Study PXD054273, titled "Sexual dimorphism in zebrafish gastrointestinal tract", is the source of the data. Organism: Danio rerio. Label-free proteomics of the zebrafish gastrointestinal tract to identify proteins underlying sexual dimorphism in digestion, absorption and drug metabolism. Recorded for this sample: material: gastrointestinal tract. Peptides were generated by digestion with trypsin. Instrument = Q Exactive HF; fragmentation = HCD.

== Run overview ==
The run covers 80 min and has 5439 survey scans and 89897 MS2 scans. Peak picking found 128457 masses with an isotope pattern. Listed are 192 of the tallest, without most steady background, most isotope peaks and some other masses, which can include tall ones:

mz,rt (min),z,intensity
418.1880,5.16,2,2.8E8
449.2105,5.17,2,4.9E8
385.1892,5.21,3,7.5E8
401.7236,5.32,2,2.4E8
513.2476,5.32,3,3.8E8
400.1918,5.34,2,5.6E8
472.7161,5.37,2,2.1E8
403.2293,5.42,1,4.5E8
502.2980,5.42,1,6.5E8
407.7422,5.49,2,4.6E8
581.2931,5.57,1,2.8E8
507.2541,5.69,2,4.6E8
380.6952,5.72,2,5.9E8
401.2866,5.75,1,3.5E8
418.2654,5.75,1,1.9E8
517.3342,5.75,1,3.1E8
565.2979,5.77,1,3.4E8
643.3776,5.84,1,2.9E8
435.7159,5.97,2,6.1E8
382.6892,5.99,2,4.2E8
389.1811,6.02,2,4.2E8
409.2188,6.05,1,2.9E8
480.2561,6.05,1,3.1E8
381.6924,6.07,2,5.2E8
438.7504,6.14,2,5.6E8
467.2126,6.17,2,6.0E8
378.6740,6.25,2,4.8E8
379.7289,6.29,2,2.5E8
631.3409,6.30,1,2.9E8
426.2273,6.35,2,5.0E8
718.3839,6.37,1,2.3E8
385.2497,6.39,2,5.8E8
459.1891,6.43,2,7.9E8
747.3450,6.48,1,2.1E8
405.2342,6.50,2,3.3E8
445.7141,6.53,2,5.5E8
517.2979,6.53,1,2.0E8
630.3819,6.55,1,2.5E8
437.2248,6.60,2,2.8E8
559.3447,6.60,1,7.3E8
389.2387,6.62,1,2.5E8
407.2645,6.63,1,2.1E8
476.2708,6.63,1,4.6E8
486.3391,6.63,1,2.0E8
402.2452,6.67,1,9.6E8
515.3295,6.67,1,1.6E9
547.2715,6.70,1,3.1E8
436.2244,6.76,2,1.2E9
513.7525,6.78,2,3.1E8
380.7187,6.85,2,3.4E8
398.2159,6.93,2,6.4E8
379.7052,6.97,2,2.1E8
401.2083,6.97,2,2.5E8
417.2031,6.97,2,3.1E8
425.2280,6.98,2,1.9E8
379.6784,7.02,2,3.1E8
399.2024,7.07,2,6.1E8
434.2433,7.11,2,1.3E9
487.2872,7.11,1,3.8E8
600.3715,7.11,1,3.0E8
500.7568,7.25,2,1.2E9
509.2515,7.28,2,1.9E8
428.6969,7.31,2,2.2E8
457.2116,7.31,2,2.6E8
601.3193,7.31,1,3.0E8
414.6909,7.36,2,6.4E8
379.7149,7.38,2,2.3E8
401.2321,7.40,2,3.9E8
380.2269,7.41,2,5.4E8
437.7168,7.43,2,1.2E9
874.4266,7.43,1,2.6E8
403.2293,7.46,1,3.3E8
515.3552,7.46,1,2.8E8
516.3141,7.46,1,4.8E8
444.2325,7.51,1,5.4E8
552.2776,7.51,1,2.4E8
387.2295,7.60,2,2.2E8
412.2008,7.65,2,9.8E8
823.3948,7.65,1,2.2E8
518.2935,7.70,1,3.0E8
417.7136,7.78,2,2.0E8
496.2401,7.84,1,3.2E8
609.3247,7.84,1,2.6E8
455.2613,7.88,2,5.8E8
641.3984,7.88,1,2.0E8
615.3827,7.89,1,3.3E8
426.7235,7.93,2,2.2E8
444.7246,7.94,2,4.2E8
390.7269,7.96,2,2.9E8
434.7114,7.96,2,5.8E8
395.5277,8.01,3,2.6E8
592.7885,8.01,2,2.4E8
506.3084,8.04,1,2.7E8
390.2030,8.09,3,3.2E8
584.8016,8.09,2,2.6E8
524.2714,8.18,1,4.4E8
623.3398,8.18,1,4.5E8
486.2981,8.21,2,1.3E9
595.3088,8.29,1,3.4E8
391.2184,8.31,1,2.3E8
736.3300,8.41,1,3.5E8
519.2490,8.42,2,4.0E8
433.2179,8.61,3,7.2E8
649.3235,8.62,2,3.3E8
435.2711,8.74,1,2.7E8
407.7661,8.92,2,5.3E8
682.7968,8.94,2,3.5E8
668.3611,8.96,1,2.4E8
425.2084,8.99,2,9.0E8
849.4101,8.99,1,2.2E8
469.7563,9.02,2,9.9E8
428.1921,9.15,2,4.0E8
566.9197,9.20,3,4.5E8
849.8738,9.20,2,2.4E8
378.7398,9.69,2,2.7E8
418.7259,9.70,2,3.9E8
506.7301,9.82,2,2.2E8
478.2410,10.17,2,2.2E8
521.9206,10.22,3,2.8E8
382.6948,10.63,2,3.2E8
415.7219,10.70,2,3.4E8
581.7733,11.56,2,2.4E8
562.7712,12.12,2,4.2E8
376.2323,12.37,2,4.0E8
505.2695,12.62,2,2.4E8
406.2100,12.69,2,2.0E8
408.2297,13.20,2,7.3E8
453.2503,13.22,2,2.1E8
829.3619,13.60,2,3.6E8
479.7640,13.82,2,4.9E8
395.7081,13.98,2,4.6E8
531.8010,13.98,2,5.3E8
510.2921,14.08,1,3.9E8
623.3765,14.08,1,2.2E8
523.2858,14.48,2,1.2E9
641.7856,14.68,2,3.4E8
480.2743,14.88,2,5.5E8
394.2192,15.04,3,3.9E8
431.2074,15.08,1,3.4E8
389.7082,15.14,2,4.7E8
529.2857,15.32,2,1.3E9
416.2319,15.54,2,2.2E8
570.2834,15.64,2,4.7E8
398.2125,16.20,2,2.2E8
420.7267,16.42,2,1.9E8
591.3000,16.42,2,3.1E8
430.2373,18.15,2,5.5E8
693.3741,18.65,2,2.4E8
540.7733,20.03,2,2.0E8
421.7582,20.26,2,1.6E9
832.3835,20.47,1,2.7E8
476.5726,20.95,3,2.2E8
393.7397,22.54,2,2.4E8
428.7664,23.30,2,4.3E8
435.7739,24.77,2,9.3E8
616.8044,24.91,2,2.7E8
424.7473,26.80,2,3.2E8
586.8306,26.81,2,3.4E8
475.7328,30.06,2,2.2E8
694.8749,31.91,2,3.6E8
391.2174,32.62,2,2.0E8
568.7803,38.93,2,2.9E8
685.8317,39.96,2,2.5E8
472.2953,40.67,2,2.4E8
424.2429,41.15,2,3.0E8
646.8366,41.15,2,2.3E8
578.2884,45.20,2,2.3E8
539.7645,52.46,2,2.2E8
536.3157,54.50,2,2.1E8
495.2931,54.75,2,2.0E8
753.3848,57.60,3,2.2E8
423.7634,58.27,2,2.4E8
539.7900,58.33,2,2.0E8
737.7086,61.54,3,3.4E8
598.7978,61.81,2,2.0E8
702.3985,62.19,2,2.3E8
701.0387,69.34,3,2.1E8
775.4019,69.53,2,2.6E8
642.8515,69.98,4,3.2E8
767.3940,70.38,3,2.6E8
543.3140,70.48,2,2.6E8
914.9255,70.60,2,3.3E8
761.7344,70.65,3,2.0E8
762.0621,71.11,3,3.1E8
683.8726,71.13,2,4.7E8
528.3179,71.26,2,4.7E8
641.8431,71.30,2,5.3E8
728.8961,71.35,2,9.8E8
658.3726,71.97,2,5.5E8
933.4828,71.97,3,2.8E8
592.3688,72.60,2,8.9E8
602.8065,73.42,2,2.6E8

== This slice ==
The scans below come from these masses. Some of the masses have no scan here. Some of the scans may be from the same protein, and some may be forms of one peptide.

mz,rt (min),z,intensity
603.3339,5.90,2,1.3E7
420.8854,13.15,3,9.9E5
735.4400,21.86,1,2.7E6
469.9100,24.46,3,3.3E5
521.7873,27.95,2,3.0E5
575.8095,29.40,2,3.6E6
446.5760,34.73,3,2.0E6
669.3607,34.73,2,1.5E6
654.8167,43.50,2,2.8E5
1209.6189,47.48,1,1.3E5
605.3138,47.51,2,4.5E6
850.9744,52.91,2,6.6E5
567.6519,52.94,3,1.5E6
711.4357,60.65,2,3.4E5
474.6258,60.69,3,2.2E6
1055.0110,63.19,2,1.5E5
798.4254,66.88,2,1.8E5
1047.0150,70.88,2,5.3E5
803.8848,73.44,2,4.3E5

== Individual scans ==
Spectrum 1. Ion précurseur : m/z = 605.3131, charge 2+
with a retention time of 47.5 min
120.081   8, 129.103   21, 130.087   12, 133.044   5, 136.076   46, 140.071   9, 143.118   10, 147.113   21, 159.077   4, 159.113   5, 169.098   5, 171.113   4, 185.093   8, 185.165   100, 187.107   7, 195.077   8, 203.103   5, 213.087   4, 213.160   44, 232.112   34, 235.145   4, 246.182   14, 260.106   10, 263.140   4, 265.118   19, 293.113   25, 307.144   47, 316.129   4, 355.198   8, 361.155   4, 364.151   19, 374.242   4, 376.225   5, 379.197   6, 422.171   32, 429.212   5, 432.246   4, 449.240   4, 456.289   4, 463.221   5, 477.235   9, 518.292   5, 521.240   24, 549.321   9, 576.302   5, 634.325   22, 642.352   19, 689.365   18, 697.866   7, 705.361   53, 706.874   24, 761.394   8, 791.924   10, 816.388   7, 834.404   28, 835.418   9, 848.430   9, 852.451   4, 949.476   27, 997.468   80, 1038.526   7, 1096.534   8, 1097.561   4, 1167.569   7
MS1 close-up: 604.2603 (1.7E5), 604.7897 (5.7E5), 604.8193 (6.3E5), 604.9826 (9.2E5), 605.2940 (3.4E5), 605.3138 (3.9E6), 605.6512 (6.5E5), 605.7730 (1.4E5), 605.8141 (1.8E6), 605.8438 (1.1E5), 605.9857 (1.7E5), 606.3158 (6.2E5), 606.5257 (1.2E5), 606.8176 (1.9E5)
Peak labels:
m/z 129.10: y1-H2O
m/z 130.09: y1-NH3
m/z 133.04: Imm-C(cam)
m/z 136.08: Imm-Y
m/z 147.11: y1
m/z 185.17: a2
m/z 213.16: b2
m/z 235.15: int. VY-CO
m/z 263.14: int. VY
m/z 265.12: int. YE-CO
m/z 293.11: int. YE
m/z 307.14: y2
m/z 364.15: int. YEA
m/z 376.23: b3
m/z 422.17: y3
m/z 463.22: int. VYEA
m/z 477.24: int. YEAL
m/z 521.24: y4
m/z 576.30: b5
m/z 634.33: y5
m/z 705.36: y6
m/z 816.39: y7-H2O
m/z 834.40: y7
m/z 997.47: y8
m/z 1096.53: y9
Proposed peptides:
* LVYEALVDC[Carbamidomethyl]K (confident)

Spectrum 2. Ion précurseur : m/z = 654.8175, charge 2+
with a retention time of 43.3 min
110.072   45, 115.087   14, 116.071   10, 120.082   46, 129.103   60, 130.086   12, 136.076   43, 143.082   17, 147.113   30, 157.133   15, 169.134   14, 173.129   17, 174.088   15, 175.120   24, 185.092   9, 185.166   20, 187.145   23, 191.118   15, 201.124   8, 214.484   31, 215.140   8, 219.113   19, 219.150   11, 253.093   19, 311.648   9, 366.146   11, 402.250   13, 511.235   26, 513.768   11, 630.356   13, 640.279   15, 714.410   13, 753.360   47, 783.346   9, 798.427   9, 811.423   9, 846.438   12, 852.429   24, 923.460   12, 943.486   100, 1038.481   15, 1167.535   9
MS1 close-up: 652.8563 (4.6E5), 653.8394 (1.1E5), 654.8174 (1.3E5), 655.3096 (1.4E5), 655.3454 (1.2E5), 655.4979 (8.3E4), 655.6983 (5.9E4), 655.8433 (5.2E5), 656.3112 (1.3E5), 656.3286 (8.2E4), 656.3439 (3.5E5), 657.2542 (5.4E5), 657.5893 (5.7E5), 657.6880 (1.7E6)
Peak labels:
m/z 120.08: Imm-F
m/z 175.12: y1
m/z 191.12: a2
m/z 219.11: b2
m/z 366.15: b3
m/z 402.25: y3
m/z 630.36: y5
m/z 846.44: y7
m/z 943.49: y8
Proposed peptides:
* AFM[Oxidation]PTDLDQVR (confident)

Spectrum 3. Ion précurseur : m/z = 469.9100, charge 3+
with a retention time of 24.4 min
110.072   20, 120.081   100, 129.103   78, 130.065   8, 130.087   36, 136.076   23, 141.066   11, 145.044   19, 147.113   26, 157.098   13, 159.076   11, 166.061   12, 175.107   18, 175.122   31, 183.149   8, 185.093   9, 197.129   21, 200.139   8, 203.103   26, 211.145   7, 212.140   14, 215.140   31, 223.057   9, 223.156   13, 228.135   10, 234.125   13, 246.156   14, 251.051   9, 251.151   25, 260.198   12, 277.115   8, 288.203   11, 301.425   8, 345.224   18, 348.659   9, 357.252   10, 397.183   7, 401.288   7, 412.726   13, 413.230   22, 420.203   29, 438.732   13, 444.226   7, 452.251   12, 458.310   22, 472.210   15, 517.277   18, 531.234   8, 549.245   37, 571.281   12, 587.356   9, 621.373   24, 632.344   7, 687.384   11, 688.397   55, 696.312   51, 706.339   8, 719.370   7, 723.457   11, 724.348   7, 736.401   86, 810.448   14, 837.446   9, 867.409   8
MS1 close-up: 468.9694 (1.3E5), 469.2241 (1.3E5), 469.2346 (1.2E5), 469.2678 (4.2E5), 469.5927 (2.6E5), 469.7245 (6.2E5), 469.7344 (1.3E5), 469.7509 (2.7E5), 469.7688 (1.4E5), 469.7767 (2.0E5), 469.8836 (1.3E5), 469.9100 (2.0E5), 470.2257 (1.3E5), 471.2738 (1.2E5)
Peak labels:
m/z 110.07: Imm-H
m/z 175.12: y1
m/z 223.16: a2
m/z 251.15: b2
m/z 472.21: y3
m/z 571.28: y4
m/z 706.34: b7-H2O
m/z 724.35: b7
m/z 837.45: b8
Proposed peptides:
* LHASVESLVC[Carbamidomethyl]HR (tentative)

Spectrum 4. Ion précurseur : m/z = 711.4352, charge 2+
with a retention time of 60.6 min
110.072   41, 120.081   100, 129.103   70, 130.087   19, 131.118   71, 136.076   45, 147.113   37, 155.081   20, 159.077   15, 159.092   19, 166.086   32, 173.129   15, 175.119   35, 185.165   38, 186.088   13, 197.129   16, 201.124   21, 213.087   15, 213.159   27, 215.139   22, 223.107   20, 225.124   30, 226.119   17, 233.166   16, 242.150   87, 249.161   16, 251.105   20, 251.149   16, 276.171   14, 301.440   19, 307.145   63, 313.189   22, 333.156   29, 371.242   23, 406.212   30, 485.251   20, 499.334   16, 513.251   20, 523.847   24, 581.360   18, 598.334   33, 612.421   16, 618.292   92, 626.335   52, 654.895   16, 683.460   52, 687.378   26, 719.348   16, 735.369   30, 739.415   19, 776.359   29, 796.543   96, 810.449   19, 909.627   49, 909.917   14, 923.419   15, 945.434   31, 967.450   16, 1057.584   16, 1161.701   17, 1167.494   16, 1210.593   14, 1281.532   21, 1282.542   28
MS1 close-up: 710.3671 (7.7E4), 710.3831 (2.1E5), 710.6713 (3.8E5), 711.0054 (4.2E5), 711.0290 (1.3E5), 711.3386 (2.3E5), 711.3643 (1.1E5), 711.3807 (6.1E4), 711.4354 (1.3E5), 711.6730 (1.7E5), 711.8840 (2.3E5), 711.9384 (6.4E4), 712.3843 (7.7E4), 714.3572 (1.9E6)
Peak labels:
m/z 110.07: Imm-H
m/z 120.08: Imm-F
m/z 175.12: y1
m/z 233.17: a2
m/z 371.24: y3
m/z 485.25: a4
m/z 499.33: y4
m/z 513.25: b4
m/z 523.85: y9^2+
m/z 581.36: y10^2+
m/z 598.33: a5
m/z 612.42: y5
m/z 626.34: b5
m/z 654.90: y11^2+
m/z 683.46: y6
m/z 739.42: b6
m/z 796.54: y7
m/z 810.45: b7
m/z 909.63: y8
Proposed peptides:
* LFDHLLALKPVR (confident)

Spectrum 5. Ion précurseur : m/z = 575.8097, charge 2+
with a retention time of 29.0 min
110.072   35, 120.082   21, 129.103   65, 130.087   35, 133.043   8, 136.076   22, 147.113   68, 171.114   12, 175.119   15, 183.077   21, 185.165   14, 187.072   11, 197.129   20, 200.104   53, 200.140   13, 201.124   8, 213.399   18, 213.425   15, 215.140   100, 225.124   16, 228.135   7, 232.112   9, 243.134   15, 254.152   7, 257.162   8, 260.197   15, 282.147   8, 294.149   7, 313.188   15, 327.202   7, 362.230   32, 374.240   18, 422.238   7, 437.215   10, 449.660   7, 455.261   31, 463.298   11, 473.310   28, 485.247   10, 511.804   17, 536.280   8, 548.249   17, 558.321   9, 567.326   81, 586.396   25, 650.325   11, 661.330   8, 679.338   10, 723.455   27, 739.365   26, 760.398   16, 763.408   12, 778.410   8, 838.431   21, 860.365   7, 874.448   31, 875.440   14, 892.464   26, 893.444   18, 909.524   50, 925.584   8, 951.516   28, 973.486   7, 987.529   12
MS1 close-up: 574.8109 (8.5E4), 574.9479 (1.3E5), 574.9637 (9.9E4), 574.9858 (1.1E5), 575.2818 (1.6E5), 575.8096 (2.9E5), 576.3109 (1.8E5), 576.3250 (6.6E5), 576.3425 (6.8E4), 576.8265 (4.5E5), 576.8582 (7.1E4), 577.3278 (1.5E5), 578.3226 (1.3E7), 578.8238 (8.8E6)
Peak labels:
m/z 120.08: Imm-F
m/z 129.10: y1-H2O
m/z 130.09: y1-NH3
m/z 147.11: y1
m/z 183.08: b2-NH3
m/z 200.10: b2
m/z 257.16: y2-H2O
m/z 313.19: b3
m/z 422.24: y3
m/z 739.37: y6
m/z 838.43: y7
m/z 951.52: y8
Proposed peptides:
* AQLVTTDFQK (confident)

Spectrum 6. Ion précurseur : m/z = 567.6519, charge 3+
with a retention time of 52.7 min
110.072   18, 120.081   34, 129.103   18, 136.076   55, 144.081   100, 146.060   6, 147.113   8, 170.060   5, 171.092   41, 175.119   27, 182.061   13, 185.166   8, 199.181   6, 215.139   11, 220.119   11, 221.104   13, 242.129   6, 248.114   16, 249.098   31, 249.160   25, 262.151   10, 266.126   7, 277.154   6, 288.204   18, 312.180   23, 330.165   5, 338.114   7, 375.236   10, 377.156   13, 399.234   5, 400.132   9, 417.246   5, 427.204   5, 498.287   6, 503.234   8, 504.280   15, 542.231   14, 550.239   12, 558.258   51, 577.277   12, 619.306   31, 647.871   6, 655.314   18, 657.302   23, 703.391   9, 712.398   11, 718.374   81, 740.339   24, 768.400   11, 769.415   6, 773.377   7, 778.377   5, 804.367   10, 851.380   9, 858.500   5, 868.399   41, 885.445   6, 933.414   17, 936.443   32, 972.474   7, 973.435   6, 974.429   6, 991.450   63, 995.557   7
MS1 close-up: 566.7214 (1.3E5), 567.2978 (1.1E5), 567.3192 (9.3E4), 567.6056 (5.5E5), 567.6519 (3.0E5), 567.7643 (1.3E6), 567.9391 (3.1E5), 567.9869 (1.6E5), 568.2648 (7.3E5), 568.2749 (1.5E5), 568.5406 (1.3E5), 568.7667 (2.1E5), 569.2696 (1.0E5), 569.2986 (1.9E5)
Peak labels:
m/z 110.07: Imm-H
m/z 129.10: y1-H2O
m/z 136.08: Imm-Y
m/z 147.11: y1
m/z 249.16: a2
m/z 277.15: b2
m/z 498.29: y8^2+
m/z 647.87: y11^2+
m/z 703.39: y12-H2O^2+
m/z 712.40: y12^2+
m/z 768.40: b13-H2O^2+
m/z 858.50: y7
m/z 995.56: y8
Proposed peptides:
* YLESLVHTQQQLIK with an M+1 precursor (tentative)

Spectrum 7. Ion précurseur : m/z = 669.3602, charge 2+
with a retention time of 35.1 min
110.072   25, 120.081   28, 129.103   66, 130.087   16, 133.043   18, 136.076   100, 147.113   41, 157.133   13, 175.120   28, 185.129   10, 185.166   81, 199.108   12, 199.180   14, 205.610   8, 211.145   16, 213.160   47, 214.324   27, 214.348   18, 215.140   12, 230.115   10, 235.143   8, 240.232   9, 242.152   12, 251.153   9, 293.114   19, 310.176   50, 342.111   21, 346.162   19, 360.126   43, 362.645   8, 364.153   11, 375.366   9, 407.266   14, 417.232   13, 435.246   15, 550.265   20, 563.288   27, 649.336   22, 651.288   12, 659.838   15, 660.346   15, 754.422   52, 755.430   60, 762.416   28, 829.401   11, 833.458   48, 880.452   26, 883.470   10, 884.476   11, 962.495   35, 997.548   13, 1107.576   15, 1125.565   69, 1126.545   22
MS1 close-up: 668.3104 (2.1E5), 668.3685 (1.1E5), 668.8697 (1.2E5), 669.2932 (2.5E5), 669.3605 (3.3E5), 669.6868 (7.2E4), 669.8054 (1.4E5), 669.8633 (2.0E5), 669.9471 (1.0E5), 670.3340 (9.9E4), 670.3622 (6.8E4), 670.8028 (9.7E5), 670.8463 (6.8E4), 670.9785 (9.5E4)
Against scan 1, the neutral mass is about 128.09 Da heavier. The peaks in common include scan 1's b2 and y1. Moved by the same mass: that scan's y3 to 550.27 (y4 here), y4 to 649.34 (y5 here), y5 to 762.42 (y6 here), y6 to 833.46 (y7 here), y7 to 962.50 (y8 here).
Peak labels:
m/z 129.10: y1-H2O
m/z 130.09: y1-NH3
m/z 133.04: Imm-C(cam)
m/z 136.08: Imm-Y
m/z 147.11: y1
m/z 157.13: int. AL-CO
m/z 185.13: int. AL
m/z 185.17: a2
m/z 213.16: b2
m/z 293.11: int. YE
m/z 364.15: int. YEA
m/z 417.23: y7^2+
m/z 550.27: y4
m/z 563.29: y9^2+
m/z 649.34: y5
m/z 762.42: y6
m/z 833.46: y7
m/z 962.50: y8
m/z 1125.57: y9
Proposed peptides:
* LVYEALVDC[Carbamidomethyl]KK (confident)

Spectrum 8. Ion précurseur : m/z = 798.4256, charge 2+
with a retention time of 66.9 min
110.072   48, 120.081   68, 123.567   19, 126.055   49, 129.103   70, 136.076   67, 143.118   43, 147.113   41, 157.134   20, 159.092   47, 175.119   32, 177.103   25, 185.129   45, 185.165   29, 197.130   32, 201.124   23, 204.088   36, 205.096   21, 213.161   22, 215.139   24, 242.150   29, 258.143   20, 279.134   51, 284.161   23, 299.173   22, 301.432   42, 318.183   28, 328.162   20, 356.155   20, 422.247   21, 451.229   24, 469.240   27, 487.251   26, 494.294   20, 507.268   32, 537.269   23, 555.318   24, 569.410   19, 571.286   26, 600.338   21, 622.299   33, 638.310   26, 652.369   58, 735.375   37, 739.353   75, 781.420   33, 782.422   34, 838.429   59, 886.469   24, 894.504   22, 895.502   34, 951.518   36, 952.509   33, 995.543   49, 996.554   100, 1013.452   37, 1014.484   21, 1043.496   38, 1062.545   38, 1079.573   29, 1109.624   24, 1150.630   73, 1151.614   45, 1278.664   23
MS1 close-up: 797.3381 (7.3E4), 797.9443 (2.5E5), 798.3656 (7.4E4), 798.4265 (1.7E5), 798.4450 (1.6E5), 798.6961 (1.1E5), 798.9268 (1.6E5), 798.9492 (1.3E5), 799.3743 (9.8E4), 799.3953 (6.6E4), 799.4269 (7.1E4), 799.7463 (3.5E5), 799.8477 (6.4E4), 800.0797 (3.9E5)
Relative to scan 5, the neutral mass is about 445.23 Da heavier. Shared peaks include that scan's y1, y3, y6, y7 and y8.
Peak labels:
m/z 120.08: Imm-F
m/z 129.10: y1-H2O
m/z 147.11: y1
m/z 177.10: a2
m/z 205.10: b2
m/z 258.14: y2-NH3
m/z 299.17: int. GIQ
m/z 318.18: b3
m/z 328.16: int. QAQ
m/z 422.25: y3
m/z 537.27: y4
m/z 638.31: y5
m/z 739.35: y6
m/z 838.43: y7
m/z 951.52: y8
m/z 1062.55: y9-NH3
m/z 1079.57: y9
m/z 1150.63: y10
m/z 1278.66: y11
Proposed peptides:
* FGIQAQLVTTDFQK (confident)

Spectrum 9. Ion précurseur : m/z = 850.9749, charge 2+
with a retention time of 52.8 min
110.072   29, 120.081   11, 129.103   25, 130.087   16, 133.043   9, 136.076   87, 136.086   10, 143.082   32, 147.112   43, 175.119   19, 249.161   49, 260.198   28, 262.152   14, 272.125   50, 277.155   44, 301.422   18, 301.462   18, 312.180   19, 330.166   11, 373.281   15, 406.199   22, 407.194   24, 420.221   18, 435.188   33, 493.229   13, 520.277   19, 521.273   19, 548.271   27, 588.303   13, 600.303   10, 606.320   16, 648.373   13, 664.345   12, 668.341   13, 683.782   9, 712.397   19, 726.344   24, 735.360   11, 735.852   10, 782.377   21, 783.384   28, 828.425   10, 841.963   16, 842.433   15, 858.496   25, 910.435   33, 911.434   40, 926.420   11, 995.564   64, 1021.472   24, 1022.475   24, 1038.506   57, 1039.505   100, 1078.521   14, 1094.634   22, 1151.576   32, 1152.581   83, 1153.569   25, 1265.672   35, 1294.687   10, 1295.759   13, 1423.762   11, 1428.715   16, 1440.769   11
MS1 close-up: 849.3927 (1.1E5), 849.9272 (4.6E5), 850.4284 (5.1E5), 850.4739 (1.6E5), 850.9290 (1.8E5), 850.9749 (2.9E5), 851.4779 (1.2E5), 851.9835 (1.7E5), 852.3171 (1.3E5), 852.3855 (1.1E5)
Peak labels:
m/z 110.07: Imm-H
m/z 129.10: y1-H2O
m/z 130.09: y1-NH3
m/z 136.08: Imm-Y
m/z 147.11: y1
m/z 249.16: a2
m/z 260.20: y2
m/z 277.16: b2
m/z 330.17: int. LES
m/z 373.28: y3
m/z 406.20: b3
m/z 493.23: b4
m/z 588.30: b5-H2O
m/z 600.30: b10^2+
m/z 606.32: b5
m/z 664.35: b11^2+
m/z 712.40: y12^2+
m/z 841.96: parent-NH3^2+
m/z 842.43: b7
m/z 858.50: y7
m/z 995.56: y8
m/z 1094.63: y9
m/z 1440.77: b12
Proposed peptides:
* YLESLVHTQQQLIK with an M+1 precursor (confident)

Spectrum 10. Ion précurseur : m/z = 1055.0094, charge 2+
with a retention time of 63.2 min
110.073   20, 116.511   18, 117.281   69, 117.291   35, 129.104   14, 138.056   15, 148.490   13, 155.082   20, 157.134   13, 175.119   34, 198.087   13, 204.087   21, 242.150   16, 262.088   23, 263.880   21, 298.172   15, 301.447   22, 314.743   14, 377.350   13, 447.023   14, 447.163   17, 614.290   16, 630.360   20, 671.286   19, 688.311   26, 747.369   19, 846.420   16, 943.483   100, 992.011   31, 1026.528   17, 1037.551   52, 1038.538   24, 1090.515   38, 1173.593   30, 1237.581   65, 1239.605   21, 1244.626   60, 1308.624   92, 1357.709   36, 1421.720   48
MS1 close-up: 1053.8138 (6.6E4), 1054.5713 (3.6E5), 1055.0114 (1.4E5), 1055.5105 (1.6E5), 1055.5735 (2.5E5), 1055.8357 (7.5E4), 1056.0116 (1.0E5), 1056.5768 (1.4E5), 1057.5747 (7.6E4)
Compared with scan 2, the neutral mass is about 800.38 Da heavier. Recurring here: that scan's y1, y5, y7 and y8.
Peak labels:
m/z 175.12: y1
m/z 242.15: b3
m/z 262.09: int. TC[Carbamidomethyl]
m/z 447.16: int. ATC[Carbamidomethyl]N
m/z 630.36: y5
m/z 671.29: b7-NH3
m/z 688.31: b7
m/z 846.42: y7
m/z 943.48: y8
m/z 1090.52: y9
m/z 1173.59: y10-CH4SO
m/z 1237.58: y10
m/z 1244.63: y11-CH4SO
m/z 1308.62: y11
m/z 1357.71: y12-CH4SO
m/z 1421.72: y12
Proposed peptides:
* VAATC[Carbamidomethyl]NAIAFM[Oxidation]PTDLDQVR (confident)

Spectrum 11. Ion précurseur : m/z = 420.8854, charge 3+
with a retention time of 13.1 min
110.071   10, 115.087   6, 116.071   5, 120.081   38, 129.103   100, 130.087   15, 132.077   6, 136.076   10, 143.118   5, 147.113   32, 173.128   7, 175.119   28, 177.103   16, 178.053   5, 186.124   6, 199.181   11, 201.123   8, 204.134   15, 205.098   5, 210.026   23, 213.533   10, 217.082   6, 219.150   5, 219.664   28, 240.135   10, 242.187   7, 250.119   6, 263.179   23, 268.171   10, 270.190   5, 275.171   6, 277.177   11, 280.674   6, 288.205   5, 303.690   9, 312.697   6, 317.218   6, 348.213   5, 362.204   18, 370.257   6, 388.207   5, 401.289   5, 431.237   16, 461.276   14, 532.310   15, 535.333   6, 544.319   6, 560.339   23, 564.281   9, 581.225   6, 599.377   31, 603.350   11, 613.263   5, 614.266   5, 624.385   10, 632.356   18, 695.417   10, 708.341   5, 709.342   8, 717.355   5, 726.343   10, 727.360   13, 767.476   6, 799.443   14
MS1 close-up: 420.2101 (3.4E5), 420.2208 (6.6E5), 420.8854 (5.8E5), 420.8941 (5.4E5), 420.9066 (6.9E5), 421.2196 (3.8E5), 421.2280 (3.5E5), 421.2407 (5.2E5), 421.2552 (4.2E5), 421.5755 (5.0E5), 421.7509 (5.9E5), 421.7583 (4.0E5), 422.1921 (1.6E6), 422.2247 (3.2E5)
Peak labels:
m/z 129.10: y1-H2O
m/z 130.09: y1-NH3
m/z 147.11: y1
m/z 280.67: y5^2+
m/z 560.34: y5
Proposed peptides:
* NQEDTIGDLKK (tentative)
* TLAQEDAEKQK (doubtful)

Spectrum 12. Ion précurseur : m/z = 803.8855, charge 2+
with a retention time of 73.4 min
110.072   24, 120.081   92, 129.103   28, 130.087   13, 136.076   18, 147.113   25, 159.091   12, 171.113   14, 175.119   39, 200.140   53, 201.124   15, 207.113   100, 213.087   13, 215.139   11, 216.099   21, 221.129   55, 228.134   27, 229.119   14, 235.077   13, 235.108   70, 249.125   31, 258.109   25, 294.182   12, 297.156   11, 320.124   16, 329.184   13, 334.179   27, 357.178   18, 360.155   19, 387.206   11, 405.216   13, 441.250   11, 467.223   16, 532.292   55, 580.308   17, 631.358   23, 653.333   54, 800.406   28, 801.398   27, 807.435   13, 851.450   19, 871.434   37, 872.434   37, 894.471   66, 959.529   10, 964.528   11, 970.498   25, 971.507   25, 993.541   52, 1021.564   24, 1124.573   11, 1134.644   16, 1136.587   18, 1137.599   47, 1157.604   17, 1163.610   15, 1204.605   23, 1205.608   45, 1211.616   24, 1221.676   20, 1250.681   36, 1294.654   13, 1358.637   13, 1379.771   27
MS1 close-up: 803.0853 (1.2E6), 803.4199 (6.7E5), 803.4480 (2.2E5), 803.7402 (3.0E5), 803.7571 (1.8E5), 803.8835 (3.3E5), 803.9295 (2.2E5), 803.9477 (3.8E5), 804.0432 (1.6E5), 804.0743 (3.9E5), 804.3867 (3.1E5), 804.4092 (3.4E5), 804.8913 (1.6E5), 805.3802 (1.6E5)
Peak labels:
m/z 120.08: Imm-F
m/z 136.08: Imm-Y
m/z 175.12: y1
m/z 221.13: a2
m/z 249.13: b2
m/z 467.22: y3
m/z 580.31: y4
m/z 807.44: y6
m/z 894.47: y7
m/z 993.54: y8
m/z 1124.57: y9
m/z 1211.62: y10
m/z 1294.65: y11-CH4SO
m/z 1358.64: y11
Proposed peptides:
* TFM[Oxidation]SMVSNLLYER (fairly confident)

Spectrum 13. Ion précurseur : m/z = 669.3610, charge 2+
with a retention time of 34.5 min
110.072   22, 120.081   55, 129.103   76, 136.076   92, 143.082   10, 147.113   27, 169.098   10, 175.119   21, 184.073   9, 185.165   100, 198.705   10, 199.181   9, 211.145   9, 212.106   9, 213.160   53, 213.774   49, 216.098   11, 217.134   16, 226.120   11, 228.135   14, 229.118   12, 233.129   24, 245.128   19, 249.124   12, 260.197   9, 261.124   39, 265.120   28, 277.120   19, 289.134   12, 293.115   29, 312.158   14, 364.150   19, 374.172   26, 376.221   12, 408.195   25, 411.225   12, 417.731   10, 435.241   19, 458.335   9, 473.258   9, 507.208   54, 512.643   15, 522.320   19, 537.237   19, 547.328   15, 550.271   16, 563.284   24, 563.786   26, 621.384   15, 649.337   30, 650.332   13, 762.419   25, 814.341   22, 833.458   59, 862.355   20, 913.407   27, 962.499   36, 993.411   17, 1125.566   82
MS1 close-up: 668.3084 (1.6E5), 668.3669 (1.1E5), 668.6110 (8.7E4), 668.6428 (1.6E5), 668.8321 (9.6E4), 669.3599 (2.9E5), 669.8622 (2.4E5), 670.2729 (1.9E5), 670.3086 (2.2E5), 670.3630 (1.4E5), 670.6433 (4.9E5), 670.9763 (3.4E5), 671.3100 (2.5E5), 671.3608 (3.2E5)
Same precursor as scan 7. Recurring here: that scan's y1, y4, y5, y6, y7, y8, y9 and y9^2+.
Peak labels:
m/z 129.10: y1-H2O
m/z 136.08: Imm-Y
m/z 147.11: y1
m/z 185.17: a2
m/z 213.16: b2
m/z 364.15: int. YEA
m/z 376.22: b3
m/z 435.24: y3
m/z 550.27: y4
m/z 563.28: y9^2+
m/z 563.79: y9^2+ isotope
m/z 649.34: y5
m/z 762.42: y6
m/z 833.46: y7
m/z 962.50: y8
m/z 1125.57: y9
Proposed peptides:
* LVYEALVDC[Carbamidomethyl]KK (confident)

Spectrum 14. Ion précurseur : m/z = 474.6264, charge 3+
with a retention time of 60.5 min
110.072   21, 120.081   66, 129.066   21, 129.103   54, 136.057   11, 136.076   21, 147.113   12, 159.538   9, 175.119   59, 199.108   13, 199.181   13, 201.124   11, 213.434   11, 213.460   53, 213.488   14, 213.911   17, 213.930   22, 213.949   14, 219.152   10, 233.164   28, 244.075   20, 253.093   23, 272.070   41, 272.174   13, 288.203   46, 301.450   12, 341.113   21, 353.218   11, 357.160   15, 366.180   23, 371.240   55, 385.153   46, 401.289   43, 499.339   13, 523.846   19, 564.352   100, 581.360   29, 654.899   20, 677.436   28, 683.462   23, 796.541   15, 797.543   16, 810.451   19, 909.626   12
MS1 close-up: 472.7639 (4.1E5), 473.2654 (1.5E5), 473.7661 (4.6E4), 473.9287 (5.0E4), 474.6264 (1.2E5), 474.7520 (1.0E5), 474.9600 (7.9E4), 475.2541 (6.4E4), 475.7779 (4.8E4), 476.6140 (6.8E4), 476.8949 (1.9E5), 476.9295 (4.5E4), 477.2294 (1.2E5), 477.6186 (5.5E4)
Same neutral mass as scan 4, at another charge and at about the same time. The peaks in common include that scan's y3, y4, y6, y7, y8, y9^2+, y10^2+ and y11^2+.
Peak labels:
m/z 110.07: Imm-H
m/z 120.08: Imm-F
m/z 175.12: y1
m/z 233.16: a2
m/z 366.18: int. DHL
m/z 371.24: y3
m/z 499.34: y4
m/z 523.85: y9^2+
m/z 581.36: y10^2+
m/z 654.90: y11^2+
m/z 683.46: y6
m/z 796.54: y7
m/z 810.45: b7
m/z 909.63: y8
Proposed peptides:
* LFDHLLALKPVR (confident)

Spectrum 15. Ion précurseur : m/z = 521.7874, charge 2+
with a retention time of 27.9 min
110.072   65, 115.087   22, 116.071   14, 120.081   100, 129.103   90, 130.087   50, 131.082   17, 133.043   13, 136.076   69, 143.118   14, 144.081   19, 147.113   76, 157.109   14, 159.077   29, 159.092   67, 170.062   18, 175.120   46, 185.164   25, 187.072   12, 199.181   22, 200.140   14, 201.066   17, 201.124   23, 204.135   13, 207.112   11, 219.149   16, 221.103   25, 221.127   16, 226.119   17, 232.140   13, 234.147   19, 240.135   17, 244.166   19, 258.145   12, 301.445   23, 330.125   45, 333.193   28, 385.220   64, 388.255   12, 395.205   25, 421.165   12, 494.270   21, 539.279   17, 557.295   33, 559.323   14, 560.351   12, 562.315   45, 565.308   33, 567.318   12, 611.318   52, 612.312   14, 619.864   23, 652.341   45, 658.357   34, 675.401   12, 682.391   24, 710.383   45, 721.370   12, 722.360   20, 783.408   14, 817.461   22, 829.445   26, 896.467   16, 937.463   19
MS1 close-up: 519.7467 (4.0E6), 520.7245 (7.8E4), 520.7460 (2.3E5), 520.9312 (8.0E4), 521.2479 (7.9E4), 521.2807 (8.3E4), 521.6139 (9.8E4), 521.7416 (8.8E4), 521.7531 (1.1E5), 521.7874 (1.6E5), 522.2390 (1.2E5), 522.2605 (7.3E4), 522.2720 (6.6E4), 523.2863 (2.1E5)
Peak labels:
m/z 129.10: y1-H2O
m/z 130.09: y1-NH3
m/z 147.11: y1
m/z 159.09: Imm-W
m/z 333.19: y2
m/z 385.22: b3
m/z 611.32: b5
m/z 658.36: y5
m/z 682.39: a6
m/z 710.38: b6
m/z 896.47: b7
Proposed peptides:
* RLDPEVWK (tentative)

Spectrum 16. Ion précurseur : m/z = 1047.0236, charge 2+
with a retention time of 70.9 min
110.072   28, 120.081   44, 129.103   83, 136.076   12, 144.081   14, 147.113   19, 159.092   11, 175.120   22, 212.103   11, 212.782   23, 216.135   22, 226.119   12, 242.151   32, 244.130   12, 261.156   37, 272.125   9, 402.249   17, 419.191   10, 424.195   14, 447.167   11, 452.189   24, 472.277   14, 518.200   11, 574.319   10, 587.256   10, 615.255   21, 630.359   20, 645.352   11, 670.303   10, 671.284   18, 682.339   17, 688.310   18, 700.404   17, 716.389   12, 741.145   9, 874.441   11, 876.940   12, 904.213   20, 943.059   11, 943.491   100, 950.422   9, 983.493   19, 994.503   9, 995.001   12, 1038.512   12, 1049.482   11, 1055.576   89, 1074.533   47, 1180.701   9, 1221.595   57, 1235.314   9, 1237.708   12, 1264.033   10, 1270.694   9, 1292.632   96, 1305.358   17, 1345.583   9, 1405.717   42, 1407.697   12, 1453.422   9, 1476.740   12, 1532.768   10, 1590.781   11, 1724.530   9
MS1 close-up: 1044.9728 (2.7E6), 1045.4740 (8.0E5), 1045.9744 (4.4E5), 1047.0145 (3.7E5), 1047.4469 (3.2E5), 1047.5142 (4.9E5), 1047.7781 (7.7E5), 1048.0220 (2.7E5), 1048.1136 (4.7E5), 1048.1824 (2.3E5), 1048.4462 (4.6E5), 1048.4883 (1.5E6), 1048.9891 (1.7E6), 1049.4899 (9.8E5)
Against scan 10, the neutral mass is about 15.97 Da lighter. Shared peaks include scan 10's b3, b7, y1, y5 and y8. Moved by the same mass: scan 10's y9 to 1074.53, y10 to 1221.60, y11 to 1292.63.
Peak labels:
m/z 120.08: Imm-F
m/z 175.12: y1
m/z 226.12: int. AAT-H2O
m/z 242.15: b3
m/z 244.13: int. AAT
m/z 402.25: y3
m/z 447.17: int. ATC[Carbamidomethyl]N
m/z 630.36: y5
m/z 670.30: b7-H2O
m/z 671.28: b7-NH3
m/z 688.31: b7
m/z 943.49: y8
m/z 1074.53: y9
m/z 1221.60: y10
m/z 1292.63: y11
m/z 1405.72: y12
Proposed peptides:
* VAATC[Carbamidomethyl]NAIAFMPTDLDQVR (fairly confident)

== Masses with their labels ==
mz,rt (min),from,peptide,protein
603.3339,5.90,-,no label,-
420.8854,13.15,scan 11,NQEDTIGDLKK (only a guess),"ubl5, if the peptide is right"
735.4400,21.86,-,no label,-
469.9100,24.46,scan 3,LHASVESLVC[Carbamidomethyl]HR (uncertain),"snx2, if the peptide is right"
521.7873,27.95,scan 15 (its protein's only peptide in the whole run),RLDPEVWK (uncertain),"Sphingomyelin synthase-related protein 1-like (A0AC36II49), if the peptide is right (rests on one peptide)"
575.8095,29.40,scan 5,AQLVTTDFQK,psmb3
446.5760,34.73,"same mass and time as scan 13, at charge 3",LVYEALVDC[Carbamidomethyl]KK,eif3m
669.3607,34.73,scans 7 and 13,LVYEALVDC[Carbamidomethyl]KK,eif3m
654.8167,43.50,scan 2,AFM[Oxidation]PTDLDQVR,eif3m
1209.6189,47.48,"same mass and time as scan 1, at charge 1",LVYEALVDC[Carbamidomethyl]K,eif3m
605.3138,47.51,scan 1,LVYEALVDC[Carbamidomethyl]K,eif3m
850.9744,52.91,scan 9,YLESLVHTQQQLIK with an M+1 precursor,snx2
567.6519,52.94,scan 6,YLESLVHTQQQLIK with an M+1 precursor (uncertain),"snx2, if the peptide is right"
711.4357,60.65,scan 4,LFDHLLALKPVR,eif3m
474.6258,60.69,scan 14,LFDHLLALKPVR,eif3m
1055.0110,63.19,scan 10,VAATC[Carbamidomethyl]NAIAFM[Oxidation]PTDLDQVR,eif3m
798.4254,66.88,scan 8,FGIQAQLVTTDFQK,psmb3
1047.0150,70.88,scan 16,VAATC[Carbamidomethyl]NAIAFMPTDLDQVR,eif3m
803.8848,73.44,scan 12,TFM[Oxidation]SMVSNLLYER,psmb3

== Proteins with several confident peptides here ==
- Scans 1, 2, 4, 7, 10, 13, 14 and 16: 5 peptides of Eukaryotic translation initiation factor 3 subunit M (eif3m, B2GPT2). These scans cover residues 130-148, 167-177 and 219-230 of its 375 residues.
- Scans 5, 8 and 12: 3 peptides of Proteasome subunit beta (psmb3, Q7ZUJ8). These scans cover residues 28-41 and 86-98 of its 205 residues.